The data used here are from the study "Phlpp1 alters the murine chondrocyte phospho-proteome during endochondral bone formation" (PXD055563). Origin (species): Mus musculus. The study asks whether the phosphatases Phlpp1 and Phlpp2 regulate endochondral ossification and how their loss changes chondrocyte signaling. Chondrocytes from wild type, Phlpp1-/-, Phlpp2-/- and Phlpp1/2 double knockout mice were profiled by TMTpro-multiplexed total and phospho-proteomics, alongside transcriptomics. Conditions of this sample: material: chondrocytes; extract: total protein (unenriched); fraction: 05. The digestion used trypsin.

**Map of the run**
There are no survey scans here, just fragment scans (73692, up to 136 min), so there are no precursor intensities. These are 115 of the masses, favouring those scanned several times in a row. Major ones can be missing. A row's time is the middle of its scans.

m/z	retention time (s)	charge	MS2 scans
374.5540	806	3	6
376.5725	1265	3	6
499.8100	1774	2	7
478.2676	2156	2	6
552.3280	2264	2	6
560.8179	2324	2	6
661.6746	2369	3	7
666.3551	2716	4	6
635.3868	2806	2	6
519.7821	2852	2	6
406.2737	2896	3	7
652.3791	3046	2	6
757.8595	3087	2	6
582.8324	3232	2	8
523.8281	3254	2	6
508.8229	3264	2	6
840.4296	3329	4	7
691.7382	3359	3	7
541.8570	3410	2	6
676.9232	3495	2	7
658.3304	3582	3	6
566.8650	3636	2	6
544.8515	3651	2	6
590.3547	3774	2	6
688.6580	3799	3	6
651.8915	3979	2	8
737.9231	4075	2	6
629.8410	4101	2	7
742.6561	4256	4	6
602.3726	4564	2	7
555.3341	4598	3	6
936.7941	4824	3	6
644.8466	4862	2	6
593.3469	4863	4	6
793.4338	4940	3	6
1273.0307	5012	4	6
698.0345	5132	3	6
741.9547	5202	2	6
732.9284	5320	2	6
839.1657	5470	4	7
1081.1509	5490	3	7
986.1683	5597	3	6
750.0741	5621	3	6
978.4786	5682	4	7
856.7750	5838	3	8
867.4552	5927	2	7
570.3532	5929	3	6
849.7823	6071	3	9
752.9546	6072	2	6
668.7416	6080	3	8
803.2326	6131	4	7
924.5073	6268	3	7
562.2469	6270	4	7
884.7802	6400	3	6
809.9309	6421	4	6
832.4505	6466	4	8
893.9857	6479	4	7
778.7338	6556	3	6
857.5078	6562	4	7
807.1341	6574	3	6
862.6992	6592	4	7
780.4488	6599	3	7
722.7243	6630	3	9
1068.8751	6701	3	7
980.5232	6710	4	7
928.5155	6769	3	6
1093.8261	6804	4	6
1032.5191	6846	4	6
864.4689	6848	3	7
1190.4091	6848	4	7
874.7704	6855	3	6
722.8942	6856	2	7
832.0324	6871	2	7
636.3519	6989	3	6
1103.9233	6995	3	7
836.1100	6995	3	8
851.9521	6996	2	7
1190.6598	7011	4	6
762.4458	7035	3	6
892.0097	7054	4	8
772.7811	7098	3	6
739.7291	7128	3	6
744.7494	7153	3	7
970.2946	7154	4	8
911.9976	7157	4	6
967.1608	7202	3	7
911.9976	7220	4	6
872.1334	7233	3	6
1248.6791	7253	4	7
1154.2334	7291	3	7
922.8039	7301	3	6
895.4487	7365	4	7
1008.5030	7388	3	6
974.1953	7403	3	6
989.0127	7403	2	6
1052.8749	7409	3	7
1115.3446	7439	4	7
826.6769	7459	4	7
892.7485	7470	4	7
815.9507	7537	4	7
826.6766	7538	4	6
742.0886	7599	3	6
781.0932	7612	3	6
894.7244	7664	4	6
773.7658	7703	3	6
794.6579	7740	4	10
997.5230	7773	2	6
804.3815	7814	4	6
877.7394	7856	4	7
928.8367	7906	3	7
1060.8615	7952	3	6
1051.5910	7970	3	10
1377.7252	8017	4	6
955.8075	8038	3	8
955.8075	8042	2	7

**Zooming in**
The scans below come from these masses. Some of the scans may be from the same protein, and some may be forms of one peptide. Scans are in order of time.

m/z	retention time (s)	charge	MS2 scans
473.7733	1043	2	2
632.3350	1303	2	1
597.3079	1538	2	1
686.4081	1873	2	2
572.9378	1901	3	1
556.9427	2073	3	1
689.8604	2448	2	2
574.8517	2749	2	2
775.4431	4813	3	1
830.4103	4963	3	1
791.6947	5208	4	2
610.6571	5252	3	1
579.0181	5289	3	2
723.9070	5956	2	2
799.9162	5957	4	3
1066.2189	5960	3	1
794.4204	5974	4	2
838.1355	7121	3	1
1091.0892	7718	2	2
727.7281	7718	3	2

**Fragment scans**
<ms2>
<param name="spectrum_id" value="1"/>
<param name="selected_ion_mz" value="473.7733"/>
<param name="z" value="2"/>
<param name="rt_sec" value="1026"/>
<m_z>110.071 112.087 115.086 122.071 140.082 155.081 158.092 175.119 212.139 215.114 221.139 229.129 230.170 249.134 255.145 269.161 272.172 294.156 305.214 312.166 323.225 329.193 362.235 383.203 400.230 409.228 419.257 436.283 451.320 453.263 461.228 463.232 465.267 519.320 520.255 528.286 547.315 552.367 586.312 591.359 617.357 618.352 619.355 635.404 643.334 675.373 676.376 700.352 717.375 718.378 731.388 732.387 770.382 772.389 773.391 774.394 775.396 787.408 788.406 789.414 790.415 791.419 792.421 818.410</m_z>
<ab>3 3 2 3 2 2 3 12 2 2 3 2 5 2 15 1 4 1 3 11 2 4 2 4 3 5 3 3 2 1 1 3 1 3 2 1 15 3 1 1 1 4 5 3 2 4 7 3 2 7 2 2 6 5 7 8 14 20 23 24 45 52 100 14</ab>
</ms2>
Peak annotations: 175.119 y1 +R; 272.172 y2 +P; 329.193 y3 +G; 400.230 y4 +A; 528.286 y5 +Q; 362.235 b1 +[+304.2071]-G; 419.257 b2 +G; 547.315 b3 +Q; 618.352 b4 +A; 675.373 b5 +G; 158.092 y1-NH3; 255.145 y2-NH3; 312.166 y3-NH3; 383.203 y4-NH3; 519.320 a3; 112.087 imm(R-NH3); 305.214 cleaved tag
Possible peptides:
#1 [+304.2071]-GGQAGPR - 0.99
From: WD repeat-containing protein 18 (Wdr18, Q4VBE8)

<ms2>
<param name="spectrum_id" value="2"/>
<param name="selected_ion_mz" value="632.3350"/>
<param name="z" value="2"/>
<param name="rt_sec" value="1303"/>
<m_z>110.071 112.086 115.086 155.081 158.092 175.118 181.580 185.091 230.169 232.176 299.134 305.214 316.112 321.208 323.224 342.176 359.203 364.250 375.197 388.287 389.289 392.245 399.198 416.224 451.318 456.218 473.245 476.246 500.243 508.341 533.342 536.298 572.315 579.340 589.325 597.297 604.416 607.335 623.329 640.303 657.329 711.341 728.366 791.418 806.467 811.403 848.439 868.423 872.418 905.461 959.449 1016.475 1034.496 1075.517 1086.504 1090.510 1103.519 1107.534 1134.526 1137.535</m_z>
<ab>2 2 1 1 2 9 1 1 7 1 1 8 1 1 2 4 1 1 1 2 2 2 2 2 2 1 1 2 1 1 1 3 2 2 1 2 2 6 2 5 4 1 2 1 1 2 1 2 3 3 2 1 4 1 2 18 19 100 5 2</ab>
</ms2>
Peak annotations: 175.118 y1 +R; 359.203 y3 +PS; 416.224 y4 +G; 473.245 y5 +G; 657.329 y7 +PS; 728.366 y8 +A; 872.418 y10 +GS; 392.245 b1 +[+304.2071]-S; 536.298 b3 +GS; 607.335 b4 +A; 791.418 b6 +PS; 848.439 b7 +G; 905.461 b8 +G; 158.092 y1-NH3; 342.176 y3-NH3; 399.198 y4-NH3; 456.218 y5-NH3; 640.303 y7-NH3; 711.341 y8-NH3; 589.325 b4-H2O; 364.250 a1; 579.340 a4; 623.329 p-H2O^2; 299.134 int(PSGG); 112.086 imm(R-NH3); 305.214 cleaved tag
Possible peptides:
#1 [+304.2071]-SGSAPSGGPSR - 0.99
From: Bromodomain-containing protein 3 (Brd3, Q8K2F0)

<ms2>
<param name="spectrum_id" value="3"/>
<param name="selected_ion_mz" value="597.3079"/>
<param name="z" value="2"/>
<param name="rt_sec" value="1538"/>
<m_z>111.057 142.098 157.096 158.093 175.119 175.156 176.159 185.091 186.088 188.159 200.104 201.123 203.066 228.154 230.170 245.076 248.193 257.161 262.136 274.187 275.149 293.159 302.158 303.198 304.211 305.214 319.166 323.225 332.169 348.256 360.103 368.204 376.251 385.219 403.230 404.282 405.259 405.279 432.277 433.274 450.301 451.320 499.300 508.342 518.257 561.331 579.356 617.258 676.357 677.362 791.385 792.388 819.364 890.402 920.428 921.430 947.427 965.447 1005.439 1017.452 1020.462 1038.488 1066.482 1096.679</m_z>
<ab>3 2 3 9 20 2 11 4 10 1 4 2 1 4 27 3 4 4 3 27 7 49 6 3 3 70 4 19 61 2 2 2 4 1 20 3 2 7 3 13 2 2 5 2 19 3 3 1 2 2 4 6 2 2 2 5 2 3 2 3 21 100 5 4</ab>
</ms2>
Peak annotations: 175.119 y1 +R; 274.187 y2 +V; 403.230 y3 +E; 518.257 y4 +D; 376.251 b1 +[+304.2071]-A; 433.274 b2 +G; 561.331 b3 +Q; 676.357 b4 +D; 791.385 b5 +D; 920.428 b6 +E; 158.093 y1-NH3; 257.161 y2-NH3; 385.219 y3-H2O; 348.256 a1; 405.279 a2; 360.103 int(DDE); 305.214 cleaved tag
Possible peptides:
#1 [+304.2071]-AGQDDEVR - 0.99
From: GA-binding protein subunit beta-1 (Gabpb1, Q00420)

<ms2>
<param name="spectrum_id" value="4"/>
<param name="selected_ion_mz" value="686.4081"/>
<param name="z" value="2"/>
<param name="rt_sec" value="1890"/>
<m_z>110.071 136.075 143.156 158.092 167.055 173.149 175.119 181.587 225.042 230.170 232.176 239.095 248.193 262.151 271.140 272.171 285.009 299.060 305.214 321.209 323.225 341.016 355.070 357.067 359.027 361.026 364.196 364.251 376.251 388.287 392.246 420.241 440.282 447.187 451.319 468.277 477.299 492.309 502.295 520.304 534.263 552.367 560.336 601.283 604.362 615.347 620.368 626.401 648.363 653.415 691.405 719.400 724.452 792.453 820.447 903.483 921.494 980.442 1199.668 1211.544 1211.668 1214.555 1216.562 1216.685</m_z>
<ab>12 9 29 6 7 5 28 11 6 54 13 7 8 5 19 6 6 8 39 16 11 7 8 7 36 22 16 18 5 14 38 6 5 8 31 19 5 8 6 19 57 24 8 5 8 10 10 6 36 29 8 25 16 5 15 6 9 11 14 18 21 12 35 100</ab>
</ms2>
Peak annotations: 451.319 y1 +K[+304.2071]; 552.367 y2 +T; 653.415 y3 +T; 724.452 y4 +A; 392.246 b1 +[+304.2071]-S; 520.304 b2 +Q; 648.363 b3 +Q; 719.400 b4 +A; 820.447 b5 +T; 921.494 b6 +T; 502.295 b2-H2O; 903.483 b6-H2O; 364.251 a1; 492.309 a2; 620.368 a3; 691.405 a4; 792.453 a5; 305.214 cleaved tag
Possible peptides:
#1 [+304.2071]-SQQATTK[+304.2071] - 0.99
From: Tenascin (Tnc, Q80YX1)

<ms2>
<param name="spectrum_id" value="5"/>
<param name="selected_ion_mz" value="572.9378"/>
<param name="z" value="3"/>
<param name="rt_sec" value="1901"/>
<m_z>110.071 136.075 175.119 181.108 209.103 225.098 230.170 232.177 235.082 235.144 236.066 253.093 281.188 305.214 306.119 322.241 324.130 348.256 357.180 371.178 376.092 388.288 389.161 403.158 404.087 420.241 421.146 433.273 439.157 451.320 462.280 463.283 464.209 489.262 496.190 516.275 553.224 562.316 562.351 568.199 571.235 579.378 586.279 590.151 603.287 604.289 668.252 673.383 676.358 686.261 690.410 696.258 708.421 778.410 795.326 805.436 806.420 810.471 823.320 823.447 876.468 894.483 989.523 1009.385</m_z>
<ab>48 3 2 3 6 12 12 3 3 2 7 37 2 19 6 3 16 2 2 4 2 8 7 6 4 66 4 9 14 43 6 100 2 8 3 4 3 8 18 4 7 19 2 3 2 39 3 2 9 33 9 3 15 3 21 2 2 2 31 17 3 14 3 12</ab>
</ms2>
Peak annotations: 451.320 y1 +K[+304.2071]; 579.378 y2 +Q; 708.421 y3 +E; 823.447 y4 +D; 894.483 y5 +A; 516.275 y6^2 +H; 420.241 b1 +[+304.2071]-D; 571.235 b2 +C[+47.9847]; 686.261 b3 +D; 823.320 b4 +H; 1009.385 b6 +AD; 562.351 y2-NH3; 690.410 y3-H2O; 805.436 y4-H2O; 806.420 y4-NH3; 876.468 y5-H2O; 553.224 b2-H2O; 668.252 b3-H2O; 403.158 b4-H2O^2; 496.190 b6-H2O^2; 795.326 a4; 181.108 int(HA-CO); 209.103 int(HA); 225.098 int(DH-CO); 253.093 int(DH); 324.130 int(DHA); 404.087 int(C[+47.9847]DH); 439.157 int(DHAD); 110.071 imm(H); 305.214 cleaved tag
Possible peptides:
#1 [+304.2071]-DC[+47.9847]DHADEQK[+304.2071] - 0.90
From: CCHC-type zinc finger nucleic acid binding protein (Cnbp, P53996)

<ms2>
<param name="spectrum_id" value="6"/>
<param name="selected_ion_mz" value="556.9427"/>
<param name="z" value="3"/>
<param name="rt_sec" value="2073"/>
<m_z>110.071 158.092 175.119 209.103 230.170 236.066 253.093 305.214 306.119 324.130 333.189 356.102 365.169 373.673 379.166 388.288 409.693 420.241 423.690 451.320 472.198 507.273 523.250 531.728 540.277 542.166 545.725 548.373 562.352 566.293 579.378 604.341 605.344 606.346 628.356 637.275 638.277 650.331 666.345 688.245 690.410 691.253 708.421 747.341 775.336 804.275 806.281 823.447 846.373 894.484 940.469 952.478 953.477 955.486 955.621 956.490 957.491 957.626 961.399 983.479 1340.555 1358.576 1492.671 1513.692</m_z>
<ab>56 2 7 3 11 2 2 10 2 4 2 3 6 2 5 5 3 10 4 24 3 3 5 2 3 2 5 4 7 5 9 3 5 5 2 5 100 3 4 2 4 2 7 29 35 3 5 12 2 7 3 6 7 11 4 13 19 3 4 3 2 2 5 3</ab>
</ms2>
Against scan 5, the neutral mass is about 47.99 Da lighter. Shared peaks include that scan's b1, y1, y2, y3, y4 and y5. Shifted by that mass: scan 5's b2 to 523.250, b3 to 638.277, b4 to 775.336, b6 to 961.399.
Peak annotations: 451.320 y1 +K[+304.2071]; 579.378 y2 +Q; 708.421 y3 +E; 823.447 y4 +D; 894.484 y5 +A; 420.241 b1 +[+304.2071]-D; 523.250 b2 +C; 638.277 b3 +D; 775.336 b4 +H; 846.373 b5 +A; 423.690 b5^2; 961.399 b6 +D; 545.725 b7^2 +E; 562.352 y2-NH3; 690.410 y3-H2O; 507.273 y6-H2O^2; 379.166 b4-H2O^2; 472.198 b6-H2O^2; 747.341 a4; 209.103 int(HA); 253.093 int(DH); 324.130 int(DHA); 356.102 int(CDH); 110.071 imm(H); 305.214 cleaved tag
Possible peptides:
#1 [+304.2071]-DCDHADEQK[+304.2071] - 0.99
From: CCHC-type zinc finger nucleic acid binding protein (Cnbp, P53996)

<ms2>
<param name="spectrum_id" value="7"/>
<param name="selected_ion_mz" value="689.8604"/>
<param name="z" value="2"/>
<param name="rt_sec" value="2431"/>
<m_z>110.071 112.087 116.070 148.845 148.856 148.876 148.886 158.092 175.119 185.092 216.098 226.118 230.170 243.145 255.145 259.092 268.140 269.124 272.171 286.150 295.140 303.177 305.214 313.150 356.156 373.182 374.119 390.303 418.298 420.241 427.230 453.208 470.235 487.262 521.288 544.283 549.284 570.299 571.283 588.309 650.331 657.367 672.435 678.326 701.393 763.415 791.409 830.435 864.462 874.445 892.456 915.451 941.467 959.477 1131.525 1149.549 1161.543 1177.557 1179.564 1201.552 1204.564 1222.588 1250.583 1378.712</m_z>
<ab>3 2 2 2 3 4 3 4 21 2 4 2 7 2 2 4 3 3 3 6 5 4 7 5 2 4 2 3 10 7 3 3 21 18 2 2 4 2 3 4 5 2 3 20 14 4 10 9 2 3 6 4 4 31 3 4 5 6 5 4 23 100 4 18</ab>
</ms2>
Peak annotations: 175.119 y1 +R; 303.177 y2 +Q; 487.262 y4 +PS; 588.309 y5 +T; 701.393 y6 +L; 830.435 y7 +E; 959.477 y8 +E; 420.241 b1 +[+304.2071]-D; 549.284 b2 +E; 678.326 b3 +E; 791.409 b4 +L; 892.456 b5 +T; 158.092 y1-NH3; 286.150 y2-NH3; 373.182 y3-NH3; 470.235 y4-NH3; 570.299 y5-H2O; 571.283 y5-NH3; 941.467 y8-H2O; 874.445 b5-H2O; 521.288 a2; 650.331 a3; 763.415 a4; 864.462 a5; 1378.712 p; 185.092 int(PS); 216.098 int(SQ); 259.092 int(EE); 295.140 int(PSQ-H2O); 313.150 int(PSQ); 112.087 imm(R-NH3); 305.214 cleaved tag
Possible peptides:
#1 [+304.2071]-DEELTPSQR - 0.99
From: Membrane-bound glycerophospholipid O-acyltransferase 2 (Mboat2, Q8R3I2)

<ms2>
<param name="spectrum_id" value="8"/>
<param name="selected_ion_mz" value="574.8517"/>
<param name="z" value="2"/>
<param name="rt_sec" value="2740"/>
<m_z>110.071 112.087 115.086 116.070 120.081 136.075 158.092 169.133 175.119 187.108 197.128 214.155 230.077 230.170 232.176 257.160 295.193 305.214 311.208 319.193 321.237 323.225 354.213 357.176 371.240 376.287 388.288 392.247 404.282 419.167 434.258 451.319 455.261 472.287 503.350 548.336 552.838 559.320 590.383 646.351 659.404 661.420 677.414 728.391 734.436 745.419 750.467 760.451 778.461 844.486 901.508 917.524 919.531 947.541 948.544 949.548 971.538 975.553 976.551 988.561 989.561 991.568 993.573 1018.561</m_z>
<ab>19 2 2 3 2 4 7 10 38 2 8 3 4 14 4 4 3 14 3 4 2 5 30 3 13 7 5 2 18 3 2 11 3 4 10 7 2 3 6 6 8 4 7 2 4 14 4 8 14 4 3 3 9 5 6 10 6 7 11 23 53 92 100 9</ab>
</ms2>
Peak annotations: 175.119 y1 +R; 371.240 y3 +PV; 472.287 y4 +T; 559.320 y5 +S; 646.351 y6 +S; 745.419 y7 +V; 404.282 b1 +[+304.2071]-V; 503.350 b2 +V; 590.383 b3 +S; 677.414 b4 +S; 778.461 b5 +T; 158.092 y1-NH3; 257.160 y2-NH3; 354.213 y3-NH3; 455.261 y4-NH3; 728.391 y7-NH3; 659.404 b4-H2O; 760.451 b5-H2O; 376.287 a1; 750.467 a5; 112.087 imm(R-NH3); 305.214 cleaved tag
Possible peptides:
#1 [+304.2071]-VVSSTPVR - 0.99
From: G2 and S phase-expressed protein 1 (Gtse1, Q8R080)

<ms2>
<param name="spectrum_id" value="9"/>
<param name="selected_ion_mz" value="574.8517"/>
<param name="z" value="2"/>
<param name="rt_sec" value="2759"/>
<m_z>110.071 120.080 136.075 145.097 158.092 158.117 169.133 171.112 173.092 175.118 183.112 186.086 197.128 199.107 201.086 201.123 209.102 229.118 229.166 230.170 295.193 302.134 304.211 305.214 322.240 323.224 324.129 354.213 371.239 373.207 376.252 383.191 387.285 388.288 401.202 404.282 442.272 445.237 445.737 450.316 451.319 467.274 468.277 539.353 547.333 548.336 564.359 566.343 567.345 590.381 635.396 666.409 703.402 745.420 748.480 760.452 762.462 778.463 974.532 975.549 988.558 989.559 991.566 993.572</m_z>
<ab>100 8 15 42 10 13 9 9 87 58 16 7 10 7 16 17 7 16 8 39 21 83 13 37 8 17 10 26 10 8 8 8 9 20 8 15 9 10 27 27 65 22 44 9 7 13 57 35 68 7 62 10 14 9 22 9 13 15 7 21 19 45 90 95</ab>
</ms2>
Same precursor as scan 8 and at about the same time. The peaks in common include scan 8's b1, b3, b5, y1, y3 and y7.
Peak annotations: 175.118 y1 +R; 371.239 y3 +PV; 745.420 y7; 404.282 b1 +[+304.2071]-V; 590.381 b3 +VS; 778.463 b5 +ST; 158.092 y1-NH3; 354.213 y3-NH3; 760.452 b5-H2O; 566.343 p-NH3^2; 305.214 cleaved tag
Possible peptides:
#1 [+304.2071]-VVSSTPVR - 0.90
From: G2 and S phase-expressed protein 1 (Gtse1, Q8R080)

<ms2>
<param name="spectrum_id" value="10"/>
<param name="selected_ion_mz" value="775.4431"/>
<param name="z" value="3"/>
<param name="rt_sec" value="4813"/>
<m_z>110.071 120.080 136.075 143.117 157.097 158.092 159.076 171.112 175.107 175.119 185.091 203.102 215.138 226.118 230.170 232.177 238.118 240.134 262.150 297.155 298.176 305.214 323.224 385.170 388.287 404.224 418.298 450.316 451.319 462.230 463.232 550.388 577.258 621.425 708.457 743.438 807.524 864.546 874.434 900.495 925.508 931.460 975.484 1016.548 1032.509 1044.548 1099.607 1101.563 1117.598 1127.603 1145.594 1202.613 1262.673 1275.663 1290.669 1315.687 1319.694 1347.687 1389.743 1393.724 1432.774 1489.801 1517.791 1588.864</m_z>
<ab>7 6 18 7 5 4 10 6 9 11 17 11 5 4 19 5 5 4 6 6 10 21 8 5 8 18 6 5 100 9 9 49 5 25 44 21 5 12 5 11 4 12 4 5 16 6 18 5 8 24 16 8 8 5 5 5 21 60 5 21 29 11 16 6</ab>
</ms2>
Peak annotations: 451.319 y1 +K[+304.2071]; 550.388 y2 +V; 621.425 y3 +A; 708.457 y4 +S; 807.524 y5 +V; 864.546 y6 +G; 203.102 b2 +TT; 743.438 b7; 1127.603 b11; 1290.669 b12 +Y; 1347.687 b13 +G; 1517.791 b15 +IG; 185.091 b2-H2O; 298.176 b3-H2O; 175.107 a2; 1099.607 a11; 1262.673 a12; 1319.694 a13; 1489.801 a15; 143.117 int(GL-CO); 157.097 int(GV); 159.076 int(TG); 171.112 int(GL); 215.138 int(TL); 385.170 int(PGTE); 136.075 imm(Y); 305.214 cleaved tag
Possible peptides:
#1 TTLTGLRPGTEYGIGVSAVK[+304.2071] - 0.99
From: Tenascin (Tnc, Q80YX1)

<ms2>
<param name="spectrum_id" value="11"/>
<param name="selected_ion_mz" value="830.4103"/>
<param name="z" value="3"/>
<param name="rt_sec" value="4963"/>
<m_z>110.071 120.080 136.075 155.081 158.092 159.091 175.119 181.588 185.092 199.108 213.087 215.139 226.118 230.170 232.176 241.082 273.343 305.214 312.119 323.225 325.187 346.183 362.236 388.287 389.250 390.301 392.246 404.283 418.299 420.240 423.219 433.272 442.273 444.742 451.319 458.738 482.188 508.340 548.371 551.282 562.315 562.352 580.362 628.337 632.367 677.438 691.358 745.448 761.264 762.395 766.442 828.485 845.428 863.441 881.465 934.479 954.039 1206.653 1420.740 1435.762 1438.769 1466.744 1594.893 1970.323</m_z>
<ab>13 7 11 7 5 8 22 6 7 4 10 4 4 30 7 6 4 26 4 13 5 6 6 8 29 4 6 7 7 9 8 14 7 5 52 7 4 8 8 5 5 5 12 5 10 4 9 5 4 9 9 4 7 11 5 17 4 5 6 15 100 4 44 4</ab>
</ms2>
Peak annotations: 451.319 y1 +K[+304.2071]; 580.362 y2 +E; 766.442 y3 +W; 881.465 y4 +D; 433.272 b1 +[+304.2071]-Q; 562.315 b2 +E; 691.358 b3 +E; 762.395 b4 +A; 863.441 b5 +T; 934.479 b6 +A; 562.352 y2-H2O; 845.428 b5-H2O; 159.091 imm(W); 305.214 cleaved tag
Possible peptides:
#1 [+304.2071]-QEEATALEEDSTDWEK[+304.2071] - 0.99
From: Synapse-associated protein 1 (Syap1, Q9D5V6)

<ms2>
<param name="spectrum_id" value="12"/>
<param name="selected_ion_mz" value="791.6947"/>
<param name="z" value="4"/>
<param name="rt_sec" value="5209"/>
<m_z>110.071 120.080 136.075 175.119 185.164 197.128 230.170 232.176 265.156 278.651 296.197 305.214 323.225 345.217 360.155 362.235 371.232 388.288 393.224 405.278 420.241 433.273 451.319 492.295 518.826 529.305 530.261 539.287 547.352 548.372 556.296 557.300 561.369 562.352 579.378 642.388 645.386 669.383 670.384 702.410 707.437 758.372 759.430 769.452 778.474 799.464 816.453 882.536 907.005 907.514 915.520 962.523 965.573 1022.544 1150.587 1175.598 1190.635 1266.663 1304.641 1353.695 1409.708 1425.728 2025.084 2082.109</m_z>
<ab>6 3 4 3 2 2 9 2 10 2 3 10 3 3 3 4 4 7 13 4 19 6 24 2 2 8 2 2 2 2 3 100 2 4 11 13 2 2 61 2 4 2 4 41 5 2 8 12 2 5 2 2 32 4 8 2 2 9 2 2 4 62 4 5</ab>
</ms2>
Peak annotations: 451.319 y1 +K[+304.2071]; 579.378 y2 +Q; 707.437 y3 +Q; 778.474 y4 +A; 907.514 y5 +E; 1022.544 y6 +D; 1266.663 y8 +PF; 907.005 y10^2 +K[+304.2071]N; 2025.084 y12 +PD; 2082.109 y13 +G; 915.520 y19^3; 420.241 b1 +[+304.2071]-D; 557.300 b2 +H; 670.384 b3 +I; 769.452 b4 +V; 882.536 b5 +L; 492.295 b6^2 +T; 561.369 y2-H2O; 562.352 y2-NH3; 539.287 b2-H2O; 965.573 b6-H2O; 529.305 a2; 642.388 a3; 360.155 int(PFD); 547.352 int(K[+304.2071]N); 645.386 int(PDK[+304.2071]); 702.410 int(GPDK[+304.2071]); 759.430 int(PDK[+304.2071]N); 110.071 imm(H); 120.080 imm(F); 305.214 cleaved tag
Possible peptides:
#1 [+304.2071]-DHIVLTVGPDK[+304.2071]NPFDEAQQK[+304.2071] - 0.99
From: Ribosomal oxygenase 2 (Riox2, Q8CD15)

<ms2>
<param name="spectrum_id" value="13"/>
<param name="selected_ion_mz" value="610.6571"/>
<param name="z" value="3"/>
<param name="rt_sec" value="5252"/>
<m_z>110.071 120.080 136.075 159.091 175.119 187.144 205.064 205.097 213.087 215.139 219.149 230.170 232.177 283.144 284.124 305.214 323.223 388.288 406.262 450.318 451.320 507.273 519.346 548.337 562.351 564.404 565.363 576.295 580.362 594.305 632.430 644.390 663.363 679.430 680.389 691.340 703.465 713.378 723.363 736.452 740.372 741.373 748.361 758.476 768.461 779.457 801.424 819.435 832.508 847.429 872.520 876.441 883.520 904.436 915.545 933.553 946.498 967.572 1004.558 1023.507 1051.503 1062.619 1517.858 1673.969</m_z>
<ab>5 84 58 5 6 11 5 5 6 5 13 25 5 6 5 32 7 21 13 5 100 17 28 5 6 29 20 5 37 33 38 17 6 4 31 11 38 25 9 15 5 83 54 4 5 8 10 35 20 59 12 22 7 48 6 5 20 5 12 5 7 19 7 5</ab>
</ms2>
Peak annotations: 451.320 y1 +K[+304.2071]; 565.363 y2 +N; 680.389 y3 +D; 779.457 y4 +V; 507.273 b2 +[+304.2071]-SD; 594.305 b3 +S; 741.373 b4 +F; 904.436 b5 +Y; 1051.503 b6 +F; 548.337 y2-NH3; 663.363 y3-NH3; 576.295 b3-H2O; 723.363 b4-H2O; 713.378 a4; 876.441 a5; 1023.507 a6; 120.080 imm(F); 136.075 imm(Y); 305.214 cleaved tag
Possible peptides:
#1 [+304.2071]-SDSFYFVDNK[+304.2071] - 0.99
From: Protein unc-119 homolog B (Unc119b, Q8C4B4)
Another precursor seems to contribute: [+304.2071]-TILAETEGM[+15.9949]LK[+304.2071]/3 at m/z 610.69, with 519.346 b2; 564.404 y2; 632.430 b3; 703.465 b4; 768.461 y4; 832.508 b5; 933.553 b6

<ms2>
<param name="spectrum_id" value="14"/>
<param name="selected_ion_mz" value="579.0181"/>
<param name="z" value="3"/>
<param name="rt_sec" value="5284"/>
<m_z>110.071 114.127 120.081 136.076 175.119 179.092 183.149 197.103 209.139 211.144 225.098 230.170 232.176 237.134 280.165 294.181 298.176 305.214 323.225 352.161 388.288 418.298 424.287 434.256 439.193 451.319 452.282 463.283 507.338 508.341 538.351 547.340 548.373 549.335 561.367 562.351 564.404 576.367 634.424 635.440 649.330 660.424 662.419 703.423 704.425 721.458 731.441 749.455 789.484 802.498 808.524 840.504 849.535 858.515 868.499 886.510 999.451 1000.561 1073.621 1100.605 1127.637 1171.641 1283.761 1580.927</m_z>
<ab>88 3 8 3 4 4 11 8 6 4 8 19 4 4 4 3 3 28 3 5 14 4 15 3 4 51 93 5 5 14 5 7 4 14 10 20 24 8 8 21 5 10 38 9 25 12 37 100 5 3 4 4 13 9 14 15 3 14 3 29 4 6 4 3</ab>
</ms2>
Peak annotations: 451.319 y1 +K[+304.2071]; 564.404 y2 +L; 635.440 y3 +A; 849.535 y5 +VD; 1073.621 y7 +SH; 1283.761 y9 +PL; 452.282 b1 +[+304.2071]-F; 549.335 b2 +P; 662.419 b3 +L; 749.455 b4 +S; 886.510 b5 +H; 1100.605 b7 +VD; 1171.641 b8 +A; 731.441 b4-H2O; 868.499 b5-H2O; 424.287 a1; 634.424 a3; 721.458 a4; 858.515 a5; 183.149 int(PL-CO); 197.103 int(SH-CO); 209.139 int(HV-CO); 211.144 int(PL); 225.098 int(SH); 237.134 int(HV); 280.165 int(PLS-H2O); 298.176 int(PLS); 352.161 int(HVD); 439.193 int(SHVD); 649.330 int(PLSHVD); 110.071 imm(H); 120.081 imm(F); 305.214 cleaved tag
Possible peptides:
#1 [+304.2071]-FPLSHVDALK[+304.2071] - 0.99
From: Ribosomal oxygenase 2 (Riox2, Q8CD15)

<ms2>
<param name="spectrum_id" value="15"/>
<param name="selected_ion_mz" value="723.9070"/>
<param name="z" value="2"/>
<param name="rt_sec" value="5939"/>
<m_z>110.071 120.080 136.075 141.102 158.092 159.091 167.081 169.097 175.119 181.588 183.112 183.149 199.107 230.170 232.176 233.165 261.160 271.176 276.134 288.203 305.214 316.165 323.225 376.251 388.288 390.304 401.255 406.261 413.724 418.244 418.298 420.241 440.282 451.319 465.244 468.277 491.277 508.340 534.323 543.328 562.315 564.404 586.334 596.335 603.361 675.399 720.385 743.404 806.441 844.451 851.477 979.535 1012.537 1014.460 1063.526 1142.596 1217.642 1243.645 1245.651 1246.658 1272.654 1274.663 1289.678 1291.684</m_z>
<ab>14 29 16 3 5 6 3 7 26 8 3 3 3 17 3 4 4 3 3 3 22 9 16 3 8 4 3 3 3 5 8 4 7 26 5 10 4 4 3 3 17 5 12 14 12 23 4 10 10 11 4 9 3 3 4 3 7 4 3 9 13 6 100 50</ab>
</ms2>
Peak annotations: 175.119 y1 +R; 288.203 y2 +L; 603.361 y5 +PAF; 851.477 y7 +FT; 979.535 y8 +Q; 468.277 b1 +[+304.2071]-Y; 596.335 b2 +Q; 743.404 b3 +F; 844.451 b4 +T; 1012.537 b6 +PA; 158.092 y1-NH3; 271.176 y2-NH3; 418.244 y3-NH3; 586.334 y5-NH3; 440.282 a1; 316.165 int(PAF); 120.080 imm(F); 136.075 imm(Y); 305.214 cleaved tag
Possible peptides:
#1 [+304.2071]-YQFTPAFLR - 0.99
From: Protein unc-119 homolog B (Unc119b, Q8C4B4) (or a close relative)

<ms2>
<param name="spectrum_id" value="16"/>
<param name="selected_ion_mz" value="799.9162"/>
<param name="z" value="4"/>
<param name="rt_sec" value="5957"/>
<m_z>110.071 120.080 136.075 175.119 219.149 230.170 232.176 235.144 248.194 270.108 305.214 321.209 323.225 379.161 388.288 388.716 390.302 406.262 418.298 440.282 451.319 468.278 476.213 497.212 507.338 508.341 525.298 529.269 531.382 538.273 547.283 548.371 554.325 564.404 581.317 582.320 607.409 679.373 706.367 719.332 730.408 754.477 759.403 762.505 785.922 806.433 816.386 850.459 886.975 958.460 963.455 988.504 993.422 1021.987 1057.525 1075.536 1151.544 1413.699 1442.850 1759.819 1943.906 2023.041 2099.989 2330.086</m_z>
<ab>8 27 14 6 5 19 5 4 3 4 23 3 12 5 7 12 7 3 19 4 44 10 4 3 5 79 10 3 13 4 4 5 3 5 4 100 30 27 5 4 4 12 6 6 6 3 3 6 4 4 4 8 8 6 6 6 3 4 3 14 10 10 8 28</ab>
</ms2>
Peak annotations: none
Possible peptides: not identified

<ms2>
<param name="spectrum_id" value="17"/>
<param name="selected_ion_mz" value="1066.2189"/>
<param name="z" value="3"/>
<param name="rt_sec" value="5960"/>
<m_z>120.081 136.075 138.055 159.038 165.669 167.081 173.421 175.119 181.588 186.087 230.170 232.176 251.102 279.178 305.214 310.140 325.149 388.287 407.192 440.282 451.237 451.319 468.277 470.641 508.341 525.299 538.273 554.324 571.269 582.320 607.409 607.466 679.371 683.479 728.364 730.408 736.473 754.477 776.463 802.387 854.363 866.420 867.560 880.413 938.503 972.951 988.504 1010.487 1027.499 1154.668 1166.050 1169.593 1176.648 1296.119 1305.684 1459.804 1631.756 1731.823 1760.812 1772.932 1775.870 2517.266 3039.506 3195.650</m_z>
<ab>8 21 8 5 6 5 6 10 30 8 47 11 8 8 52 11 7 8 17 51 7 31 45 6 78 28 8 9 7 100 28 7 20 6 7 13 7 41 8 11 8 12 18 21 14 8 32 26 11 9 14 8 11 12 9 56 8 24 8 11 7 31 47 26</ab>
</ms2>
Peak annotations: 451.319 y1 +K[+304.2071]; 508.341 y2 +G; 607.409 y3 +V; 754.477 y4 +F; 867.560 y5 +I; 1176.648 y8 +GTE[+21.9819]; 1459.804 y11 +PSV; 730.408 y11^2; 1772.932 y14 +GQQ; 468.277 b1 +[+304.2071]-Y; 525.299 b2 +G; 582.320 b3 +G; 679.371 b4 +P; 988.504 b7 +PPD; 440.282 a1; 554.324 a3; 186.087 int(GQ); 251.102 int(YS); 310.140 int(PPD); 407.192 int(PPPD); 120.081 imm(F); 136.075 imm(Y); 305.214 cleaved tag
Possible peptides:
#1 [+304.2071]-YGGPPPDSVYSGQQPSVGTEIFVGK[+304.2071] plus a sodium ion in place of a proton (+21.982 Da), site not determined - 0.90
From: Heterogeneous nuclear ribonucleoprotein Q (Syncrip, Q7TMK9)

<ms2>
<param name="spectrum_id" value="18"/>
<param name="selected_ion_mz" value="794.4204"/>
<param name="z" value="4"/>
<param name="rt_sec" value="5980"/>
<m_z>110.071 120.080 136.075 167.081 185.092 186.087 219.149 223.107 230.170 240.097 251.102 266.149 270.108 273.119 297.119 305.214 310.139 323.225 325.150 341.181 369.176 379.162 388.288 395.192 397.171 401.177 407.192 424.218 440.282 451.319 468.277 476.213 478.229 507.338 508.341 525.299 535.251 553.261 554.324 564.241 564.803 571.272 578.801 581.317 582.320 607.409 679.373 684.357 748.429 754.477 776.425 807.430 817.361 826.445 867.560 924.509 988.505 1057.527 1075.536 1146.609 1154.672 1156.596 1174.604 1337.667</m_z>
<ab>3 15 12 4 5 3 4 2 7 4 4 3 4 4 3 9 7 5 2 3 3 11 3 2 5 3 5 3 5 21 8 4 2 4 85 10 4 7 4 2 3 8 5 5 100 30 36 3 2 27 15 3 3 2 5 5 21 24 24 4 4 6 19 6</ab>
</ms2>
Compared with scan 17, this peptide measures about 21.98 Da lighter. The peaks in common include that scan's b3, b4, b7, y1, y2, y3, y4 and y5. Shifted by that mass: scan 17's y8 to 1154.672.
Peak annotations: 451.319 y1 +K[+304.2071]; 508.341 y2 +G; 607.409 y3 +V; 754.477 y4 +F; 867.560 y5 +I; 1154.672 y8 +GTE; 468.277 b1 +[+304.2071]-Y; 525.299 b2 +G; 582.320 b3 +G; 679.373 b4 +P; 776.425 b5 +P; 988.505 b7 +PD; 1075.536 b8 +S; 1174.604 b9 +V; 1337.667 b10 +Y; 1057.527 b8-H2O; 1156.596 b9-H2O; 440.282 a1; 554.324 a3; 748.429 a5; 1146.609 a9; 167.081 int(PS-H2O); 185.092 int(PS); 186.087 int(GQ); 223.107 int(YS-CO); 251.102 int(YS); 273.119 int(SGQ); 310.139 int(PPD); 341.181 int(PSVG); 397.171 int(PPDS); 401.177 int(SGQQ); 407.192 int(PPPD); 571.272 int(PSVGTE); 120.080 imm(F); 136.075 imm(Y); 305.214 cleaved tag
Possible peptides:
#1 [+304.2071]-YGGPPPDSVYSGQQPSVGTEIFVGK[+304.2071] - 0.99
From: Heterogeneous nuclear ribonucleoprotein Q (Syncrip, Q7TMK9)

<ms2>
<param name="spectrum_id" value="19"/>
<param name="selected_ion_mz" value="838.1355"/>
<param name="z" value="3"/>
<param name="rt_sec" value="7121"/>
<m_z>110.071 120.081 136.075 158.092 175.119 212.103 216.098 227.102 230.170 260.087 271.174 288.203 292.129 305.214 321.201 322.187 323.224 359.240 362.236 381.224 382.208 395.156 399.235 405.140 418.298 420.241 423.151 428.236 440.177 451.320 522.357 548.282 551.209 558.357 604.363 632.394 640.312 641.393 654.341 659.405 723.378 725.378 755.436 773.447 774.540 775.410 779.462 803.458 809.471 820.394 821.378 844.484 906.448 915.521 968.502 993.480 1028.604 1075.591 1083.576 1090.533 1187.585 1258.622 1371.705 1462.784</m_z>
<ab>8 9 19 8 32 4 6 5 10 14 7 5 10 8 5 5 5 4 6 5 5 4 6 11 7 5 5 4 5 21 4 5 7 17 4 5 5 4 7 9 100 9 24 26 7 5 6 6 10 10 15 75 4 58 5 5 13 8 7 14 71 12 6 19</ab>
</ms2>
Peak annotations: 175.119 y1 +R; 322.187 y2 +F; 548.282 y4 +PE; 775.410 y6 +LN; 906.448 y7 +M; 993.480 y8 +S; 1090.533 y9 +P; 1187.585 y10 +P; 1258.622 y11 +A; 1371.705 y12 +L; 362.236 b1 +[+304.2071]-G; 558.357 b3 +PV; 659.405 b4 +T; 773.447 b5 +N; 844.484 b6 +A; 915.521 b7 +A; 1028.604 b8 +I; 158.092 y1-NH3; 641.393 b4-H2O; 755.436 b5-H2O; 212.103 int(NP); 216.098 int(TN); 227.102 int(PE); 640.312 int(PPSMLN); 120.081 imm(F); 305.214 cleaved tag
Possible peptides:
#1 [+304.2071]-GPVTNAAIILAPPSMLNPEFR - 0.99
From: WD repeat-containing protein 18 (Wdr18, Q4VBE8)

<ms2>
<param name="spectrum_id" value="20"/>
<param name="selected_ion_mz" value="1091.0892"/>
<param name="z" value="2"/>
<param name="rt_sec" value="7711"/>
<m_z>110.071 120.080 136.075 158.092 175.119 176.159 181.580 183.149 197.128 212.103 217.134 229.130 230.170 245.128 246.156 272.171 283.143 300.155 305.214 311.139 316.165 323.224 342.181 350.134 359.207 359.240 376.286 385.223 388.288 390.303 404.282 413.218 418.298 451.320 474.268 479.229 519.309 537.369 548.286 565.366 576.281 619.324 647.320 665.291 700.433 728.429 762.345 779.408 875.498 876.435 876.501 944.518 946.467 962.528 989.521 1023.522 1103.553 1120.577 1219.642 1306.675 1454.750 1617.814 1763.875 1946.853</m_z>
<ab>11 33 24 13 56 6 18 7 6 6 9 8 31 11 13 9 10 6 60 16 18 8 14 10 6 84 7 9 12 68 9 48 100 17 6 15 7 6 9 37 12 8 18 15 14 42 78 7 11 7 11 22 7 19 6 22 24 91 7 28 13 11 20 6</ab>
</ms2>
Peak annotations: 175.119 y1 +R; 246.156 y2 +A; 359.240 y3 +I; 474.268 y4 +D; 779.408 y7 +AYA; 1023.522 y9 +PF; 1120.577 y10 +P; 1219.642 y11 +V; 1306.675 y12 +S; 1763.875 y15 +FYF; 418.298 b1 +[+304.2071]-I; 565.366 b2 +F; 728.429 b3 +Y; 875.498 b4 +F; 962.528 b5 +S; 158.092 y1-NH3; 229.130 y2-NH3; 1103.553 y10-NH3; 944.518 b5-H2O; 390.303 a1; 537.369 a2; 700.433 a3; 197.128 int(VP); 217.134 int(PF-CO); 245.128 int(PF); 283.143 int(FY-CO); 300.155 int(ADI); 311.139 int(FY); 316.165 int(PFA); 342.181 int(PPF); 350.134 int(YAD); 413.218 int(PPFA); 479.229 int(PFAY); 576.281 int(PPFAY); 647.320 int(PPFAYA); 665.291 int(PFAYAD); 120.080 imm(F); 136.075 imm(Y); 305.214 cleaved tag; 876.501 b4+i
Possible peptides:
#1 [+304.2071]-IFYFSVPPFAYADIAR - 0.99
From: GDH/6PGL endoplasmic bifunctional protein (H6pd, Q8CFX1)

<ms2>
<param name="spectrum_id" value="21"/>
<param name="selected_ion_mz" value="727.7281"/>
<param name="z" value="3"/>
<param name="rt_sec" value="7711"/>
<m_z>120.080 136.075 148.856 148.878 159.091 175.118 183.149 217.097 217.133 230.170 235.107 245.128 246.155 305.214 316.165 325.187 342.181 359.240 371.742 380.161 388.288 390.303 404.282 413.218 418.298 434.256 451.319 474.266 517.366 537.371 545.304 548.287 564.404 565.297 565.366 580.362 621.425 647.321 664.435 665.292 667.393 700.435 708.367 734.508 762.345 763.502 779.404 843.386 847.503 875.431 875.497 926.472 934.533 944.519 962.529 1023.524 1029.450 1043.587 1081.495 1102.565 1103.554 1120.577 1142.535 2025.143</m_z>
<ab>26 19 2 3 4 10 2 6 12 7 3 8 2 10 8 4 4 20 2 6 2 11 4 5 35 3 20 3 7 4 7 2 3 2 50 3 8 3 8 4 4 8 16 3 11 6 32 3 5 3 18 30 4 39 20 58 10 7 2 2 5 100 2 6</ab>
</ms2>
Same neutral mass as scan 20, at another charge and at about the same time. The peaks in common include scan 20's b5, y1, y2, y3, y4, y7, y9 and y10.
Peak annotations: 175.118 y1 +R; 246.155 y2 +A; 359.240 y3 +I; 474.266 y4 +D; 545.304 y5 +A; 708.367 y6 +Y; 779.404 y7 +A; 926.472 y8 +F; 1023.524 y9 +P; 1120.577 y10 +P; 418.298 b1 +[+304.2071]-I; 565.366 b2 +F; 875.497 b4 +YF; 962.529 b5 +S; 1102.565 y10-H2O; 1103.554 y10-NH3; 944.519 b5-H2O; 1043.587 b6-H2O; 390.303 a1; 537.371 a2; 700.435 a3; 847.503 a4; 934.533 a5; 217.097 int(FS-H2O); 217.133 int(PF-CO); 235.107 int(FS); 245.128 int(PF); 316.165 int(PFA); 342.181 int(PPF); 413.218 int(PPFA); 647.321 int(PPFAYA); 665.292 int(PFAYAD); 120.080 imm(F); 136.075 imm(Y); 305.214 cleaved tag
Possible peptides:
#1 [+304.2071]-IFYFSVPPFAYADIAR - 0.99
From: GDH/6PGL endoplasmic bifunctional protein (H6pd, Q8CFX1)
Another precursor seems to contribute: [+304.2071]-VIFVQGGGSGQFSAVPLNLIGLK[+304.2071]/4 at m/z 728.18, with 451.319 y1; 517.366 b2; 564.404 y2; 621.425 y3; 664.435 b3; 734.508 y4; 763.502 b4

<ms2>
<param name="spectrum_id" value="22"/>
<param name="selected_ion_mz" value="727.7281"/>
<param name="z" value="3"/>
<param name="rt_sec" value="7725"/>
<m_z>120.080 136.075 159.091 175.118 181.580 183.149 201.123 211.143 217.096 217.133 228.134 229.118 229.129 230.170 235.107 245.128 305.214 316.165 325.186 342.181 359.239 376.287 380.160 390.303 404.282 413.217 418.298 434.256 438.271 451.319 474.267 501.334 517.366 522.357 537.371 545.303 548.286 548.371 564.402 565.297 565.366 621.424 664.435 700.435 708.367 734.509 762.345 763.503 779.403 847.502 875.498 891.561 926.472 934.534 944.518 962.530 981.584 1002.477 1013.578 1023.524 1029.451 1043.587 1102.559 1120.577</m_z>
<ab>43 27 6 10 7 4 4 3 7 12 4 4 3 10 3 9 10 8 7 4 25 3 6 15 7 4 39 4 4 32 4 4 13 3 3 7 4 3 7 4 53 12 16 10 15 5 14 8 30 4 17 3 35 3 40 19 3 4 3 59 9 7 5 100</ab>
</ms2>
The same precursor as scan 21 and at about the same time. Shared peaks include scan 21's y3, y4, y5, y6, y7, y8, y9 and y10.
Peak annotations: 175.118 y1 +R; 359.239 y3 +IA; 474.267 y4 +D; 545.303 y5 +A; 708.367 y6 +Y; 779.403 y7 +A; 926.472 y8 +F; 1023.524 y9 +P; 1120.577 y10 +P; 418.298 b1 +[+304.2071]-I; 565.366 b2 +F; 875.498 b4 +YF; 962.530 b5 +S; 229.129 y2-NH3; 1102.559 y10-H2O; 944.518 b5-H2O; 1043.587 b6-H2O; 390.303 a1; 537.371 a2; 700.435 a3; 847.502 a4; 934.534 a5; 201.123 int(DI-CO); 217.096 int(FS-H2O); 217.133 int(PF-CO); 229.118 int(DI); 235.107 int(FS); 245.128 int(PF); 316.165 int(PFA); 342.181 int(PPF); 413.217 int(PPFA); 120.080 imm(F); 136.075 imm(Y); 305.214 cleaved tag
Possible peptides:
#1 [+304.2071]-IFYFSVPPFAYADIAR - 0.99
From: GDH/6PGL endoplasmic bifunctional protein (H6pd, Q8CFX1)
Another precursor seems to contribute: [+304.2071]-VIFVQGGGSGQFSAVPLNLIGLK[+304.2071]/4 at m/z 728.18, with 451.319 y1; 517.366 b2; 564.402 y2; 621.424 y3; 664.435 b3; 734.509 y4; 763.503 b4; 891.561 b5

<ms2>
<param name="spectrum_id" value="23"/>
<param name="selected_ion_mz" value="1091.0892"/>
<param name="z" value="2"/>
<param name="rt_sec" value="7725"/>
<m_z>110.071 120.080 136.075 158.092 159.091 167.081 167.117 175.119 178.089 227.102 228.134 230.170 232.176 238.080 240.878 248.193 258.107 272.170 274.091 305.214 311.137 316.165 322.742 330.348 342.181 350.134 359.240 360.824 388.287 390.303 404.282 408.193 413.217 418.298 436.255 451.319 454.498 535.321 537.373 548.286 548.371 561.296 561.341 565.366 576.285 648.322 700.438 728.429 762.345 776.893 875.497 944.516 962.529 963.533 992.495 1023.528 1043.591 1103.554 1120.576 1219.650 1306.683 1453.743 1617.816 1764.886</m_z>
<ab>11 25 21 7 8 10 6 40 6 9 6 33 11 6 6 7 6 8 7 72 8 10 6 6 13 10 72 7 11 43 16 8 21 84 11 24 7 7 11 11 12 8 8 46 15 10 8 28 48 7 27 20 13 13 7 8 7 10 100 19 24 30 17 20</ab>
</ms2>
The same precursor as scan 20 and at about the same time. Recurring here: scan 20's b4, b5, y1, y3, y9, y10, y11 and y12.
Peak annotations: 175.119 y1 +R; 359.240 y3 +IA; 1023.528 y9; 1120.576 y10 +P; 1219.650 y11 +V; 1306.683 y12 +S; 1453.743 y13 +F; 418.298 b1 +[+304.2071]-I; 565.366 b2 +F; 728.429 b3 +Y; 875.497 b4 +F; 962.529 b5 +S; 158.092 y1-NH3; 1103.554 y10-NH3; 944.516 b5-H2O; 1043.591 b6-H2O; 390.303 a1; 537.373 a2; 700.438 a3; 311.137 int(FY); 316.165 int(PFA); 342.181 int(PPF); 350.134 int(YAD); 413.217 int(PPFA); 576.285 int(PPFAY); 120.080 imm(F); 136.075 imm(Y); 305.214 cleaved tag; 963.533 b5+i
Possible peptides:
#1 [+304.2071]-IFYFSVPPFAYADIAR - 0.99
From: GDH/6PGL endoplasmic bifunctional protein (H6pd, Q8CFX1)

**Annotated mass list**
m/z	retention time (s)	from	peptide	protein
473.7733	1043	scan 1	[+304.2071]-GGQAGPR	Wdr18
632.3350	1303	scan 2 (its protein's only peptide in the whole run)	[+304.2071]-SGSAPSGGPSR	Brd3 (rests on one peptide)
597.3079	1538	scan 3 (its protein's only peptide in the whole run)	[+304.2071]-AGQDDEVR	Gabpb1 (rests on one peptide)
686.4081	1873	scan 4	[+304.2071]-SQQATTK[+304.2071]	Tnc
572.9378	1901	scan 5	[+304.2071]-DC[+47.9847]DHADEQK[+304.2071]	Cnbp
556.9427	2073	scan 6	[+304.2071]-DCDHADEQK[+304.2071]	Cnbp
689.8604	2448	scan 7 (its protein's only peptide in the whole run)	[+304.2071]-DEELTPSQR	Mboat2 (rests on one peptide)
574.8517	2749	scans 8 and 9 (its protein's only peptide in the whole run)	[+304.2071]-VVSSTPVR	Gtse1 (rests on one peptide)
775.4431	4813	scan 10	TTLTGLRPGTEYGIGVSAVK[+304.2071]	Tnc
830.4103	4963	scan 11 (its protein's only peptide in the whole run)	[+304.2071]-QEEATALEEDSTDWEK[+304.2071]	Syap1 (rests on one peptide)
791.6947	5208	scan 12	[+304.2071]-DHIVLTVGPDK[+304.2071]NPFDEAQQK[+304.2071]	Riox2
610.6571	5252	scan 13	[+304.2071]-SDSFYFVDNK[+304.2071]	Unc119b
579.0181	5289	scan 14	[+304.2071]-FPLSHVDALK[+304.2071]	Riox2
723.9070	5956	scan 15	[+304.2071]-YQFTPAFLR	Unc119b (or a close relative)
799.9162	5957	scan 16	unknown	-
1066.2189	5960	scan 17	[+304.2071]-YGGPPPDSVYSGQQPSVGTEIFVGK[+304.2071] with a sodium ion in place of a proton (+21.982 Da); the site is not settled	Syncrip
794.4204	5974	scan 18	[+304.2071]-YGGPPPDSVYSGQQPSVGTEIFVGK[+304.2071]	Syncrip
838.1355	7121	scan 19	[+304.2071]-GPVTNAAIILAPPSMLNPEFR	Wdr18
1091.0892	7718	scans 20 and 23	[+304.2071]-IFYFSVPPFAYADIAR	H6pd
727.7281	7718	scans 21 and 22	[+304.2071]-IFYFSVPPFAYADIAR	H6pd

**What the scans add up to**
- Scans 1 and 19: 2 peptides of WD repeat-containing protein 18 (Wdr18, Q4VBE8). These scans cover residues 36-42 and 311-331 of its 431 residues.
- Scans 4 and 10: 2 peptides of Tenascin (Tnc, Q80YX1). These scans cover residues 943-969 of its 2110 residues.
- Scans 12 and 14: 2 peptides of Ribosomal oxygenase 2 (Riox2, Q8CD15). These scans cover residues 370-389 and 419-428 of its 465 residues.
- Scans 13 and 15: 2 peptides of Protein unc-119 homolog B (Unc119b, Q8C4B4). These scans cover residues 142-150 and 227-236 of its 251 residues. 1 of the peptides could also come from a close relative.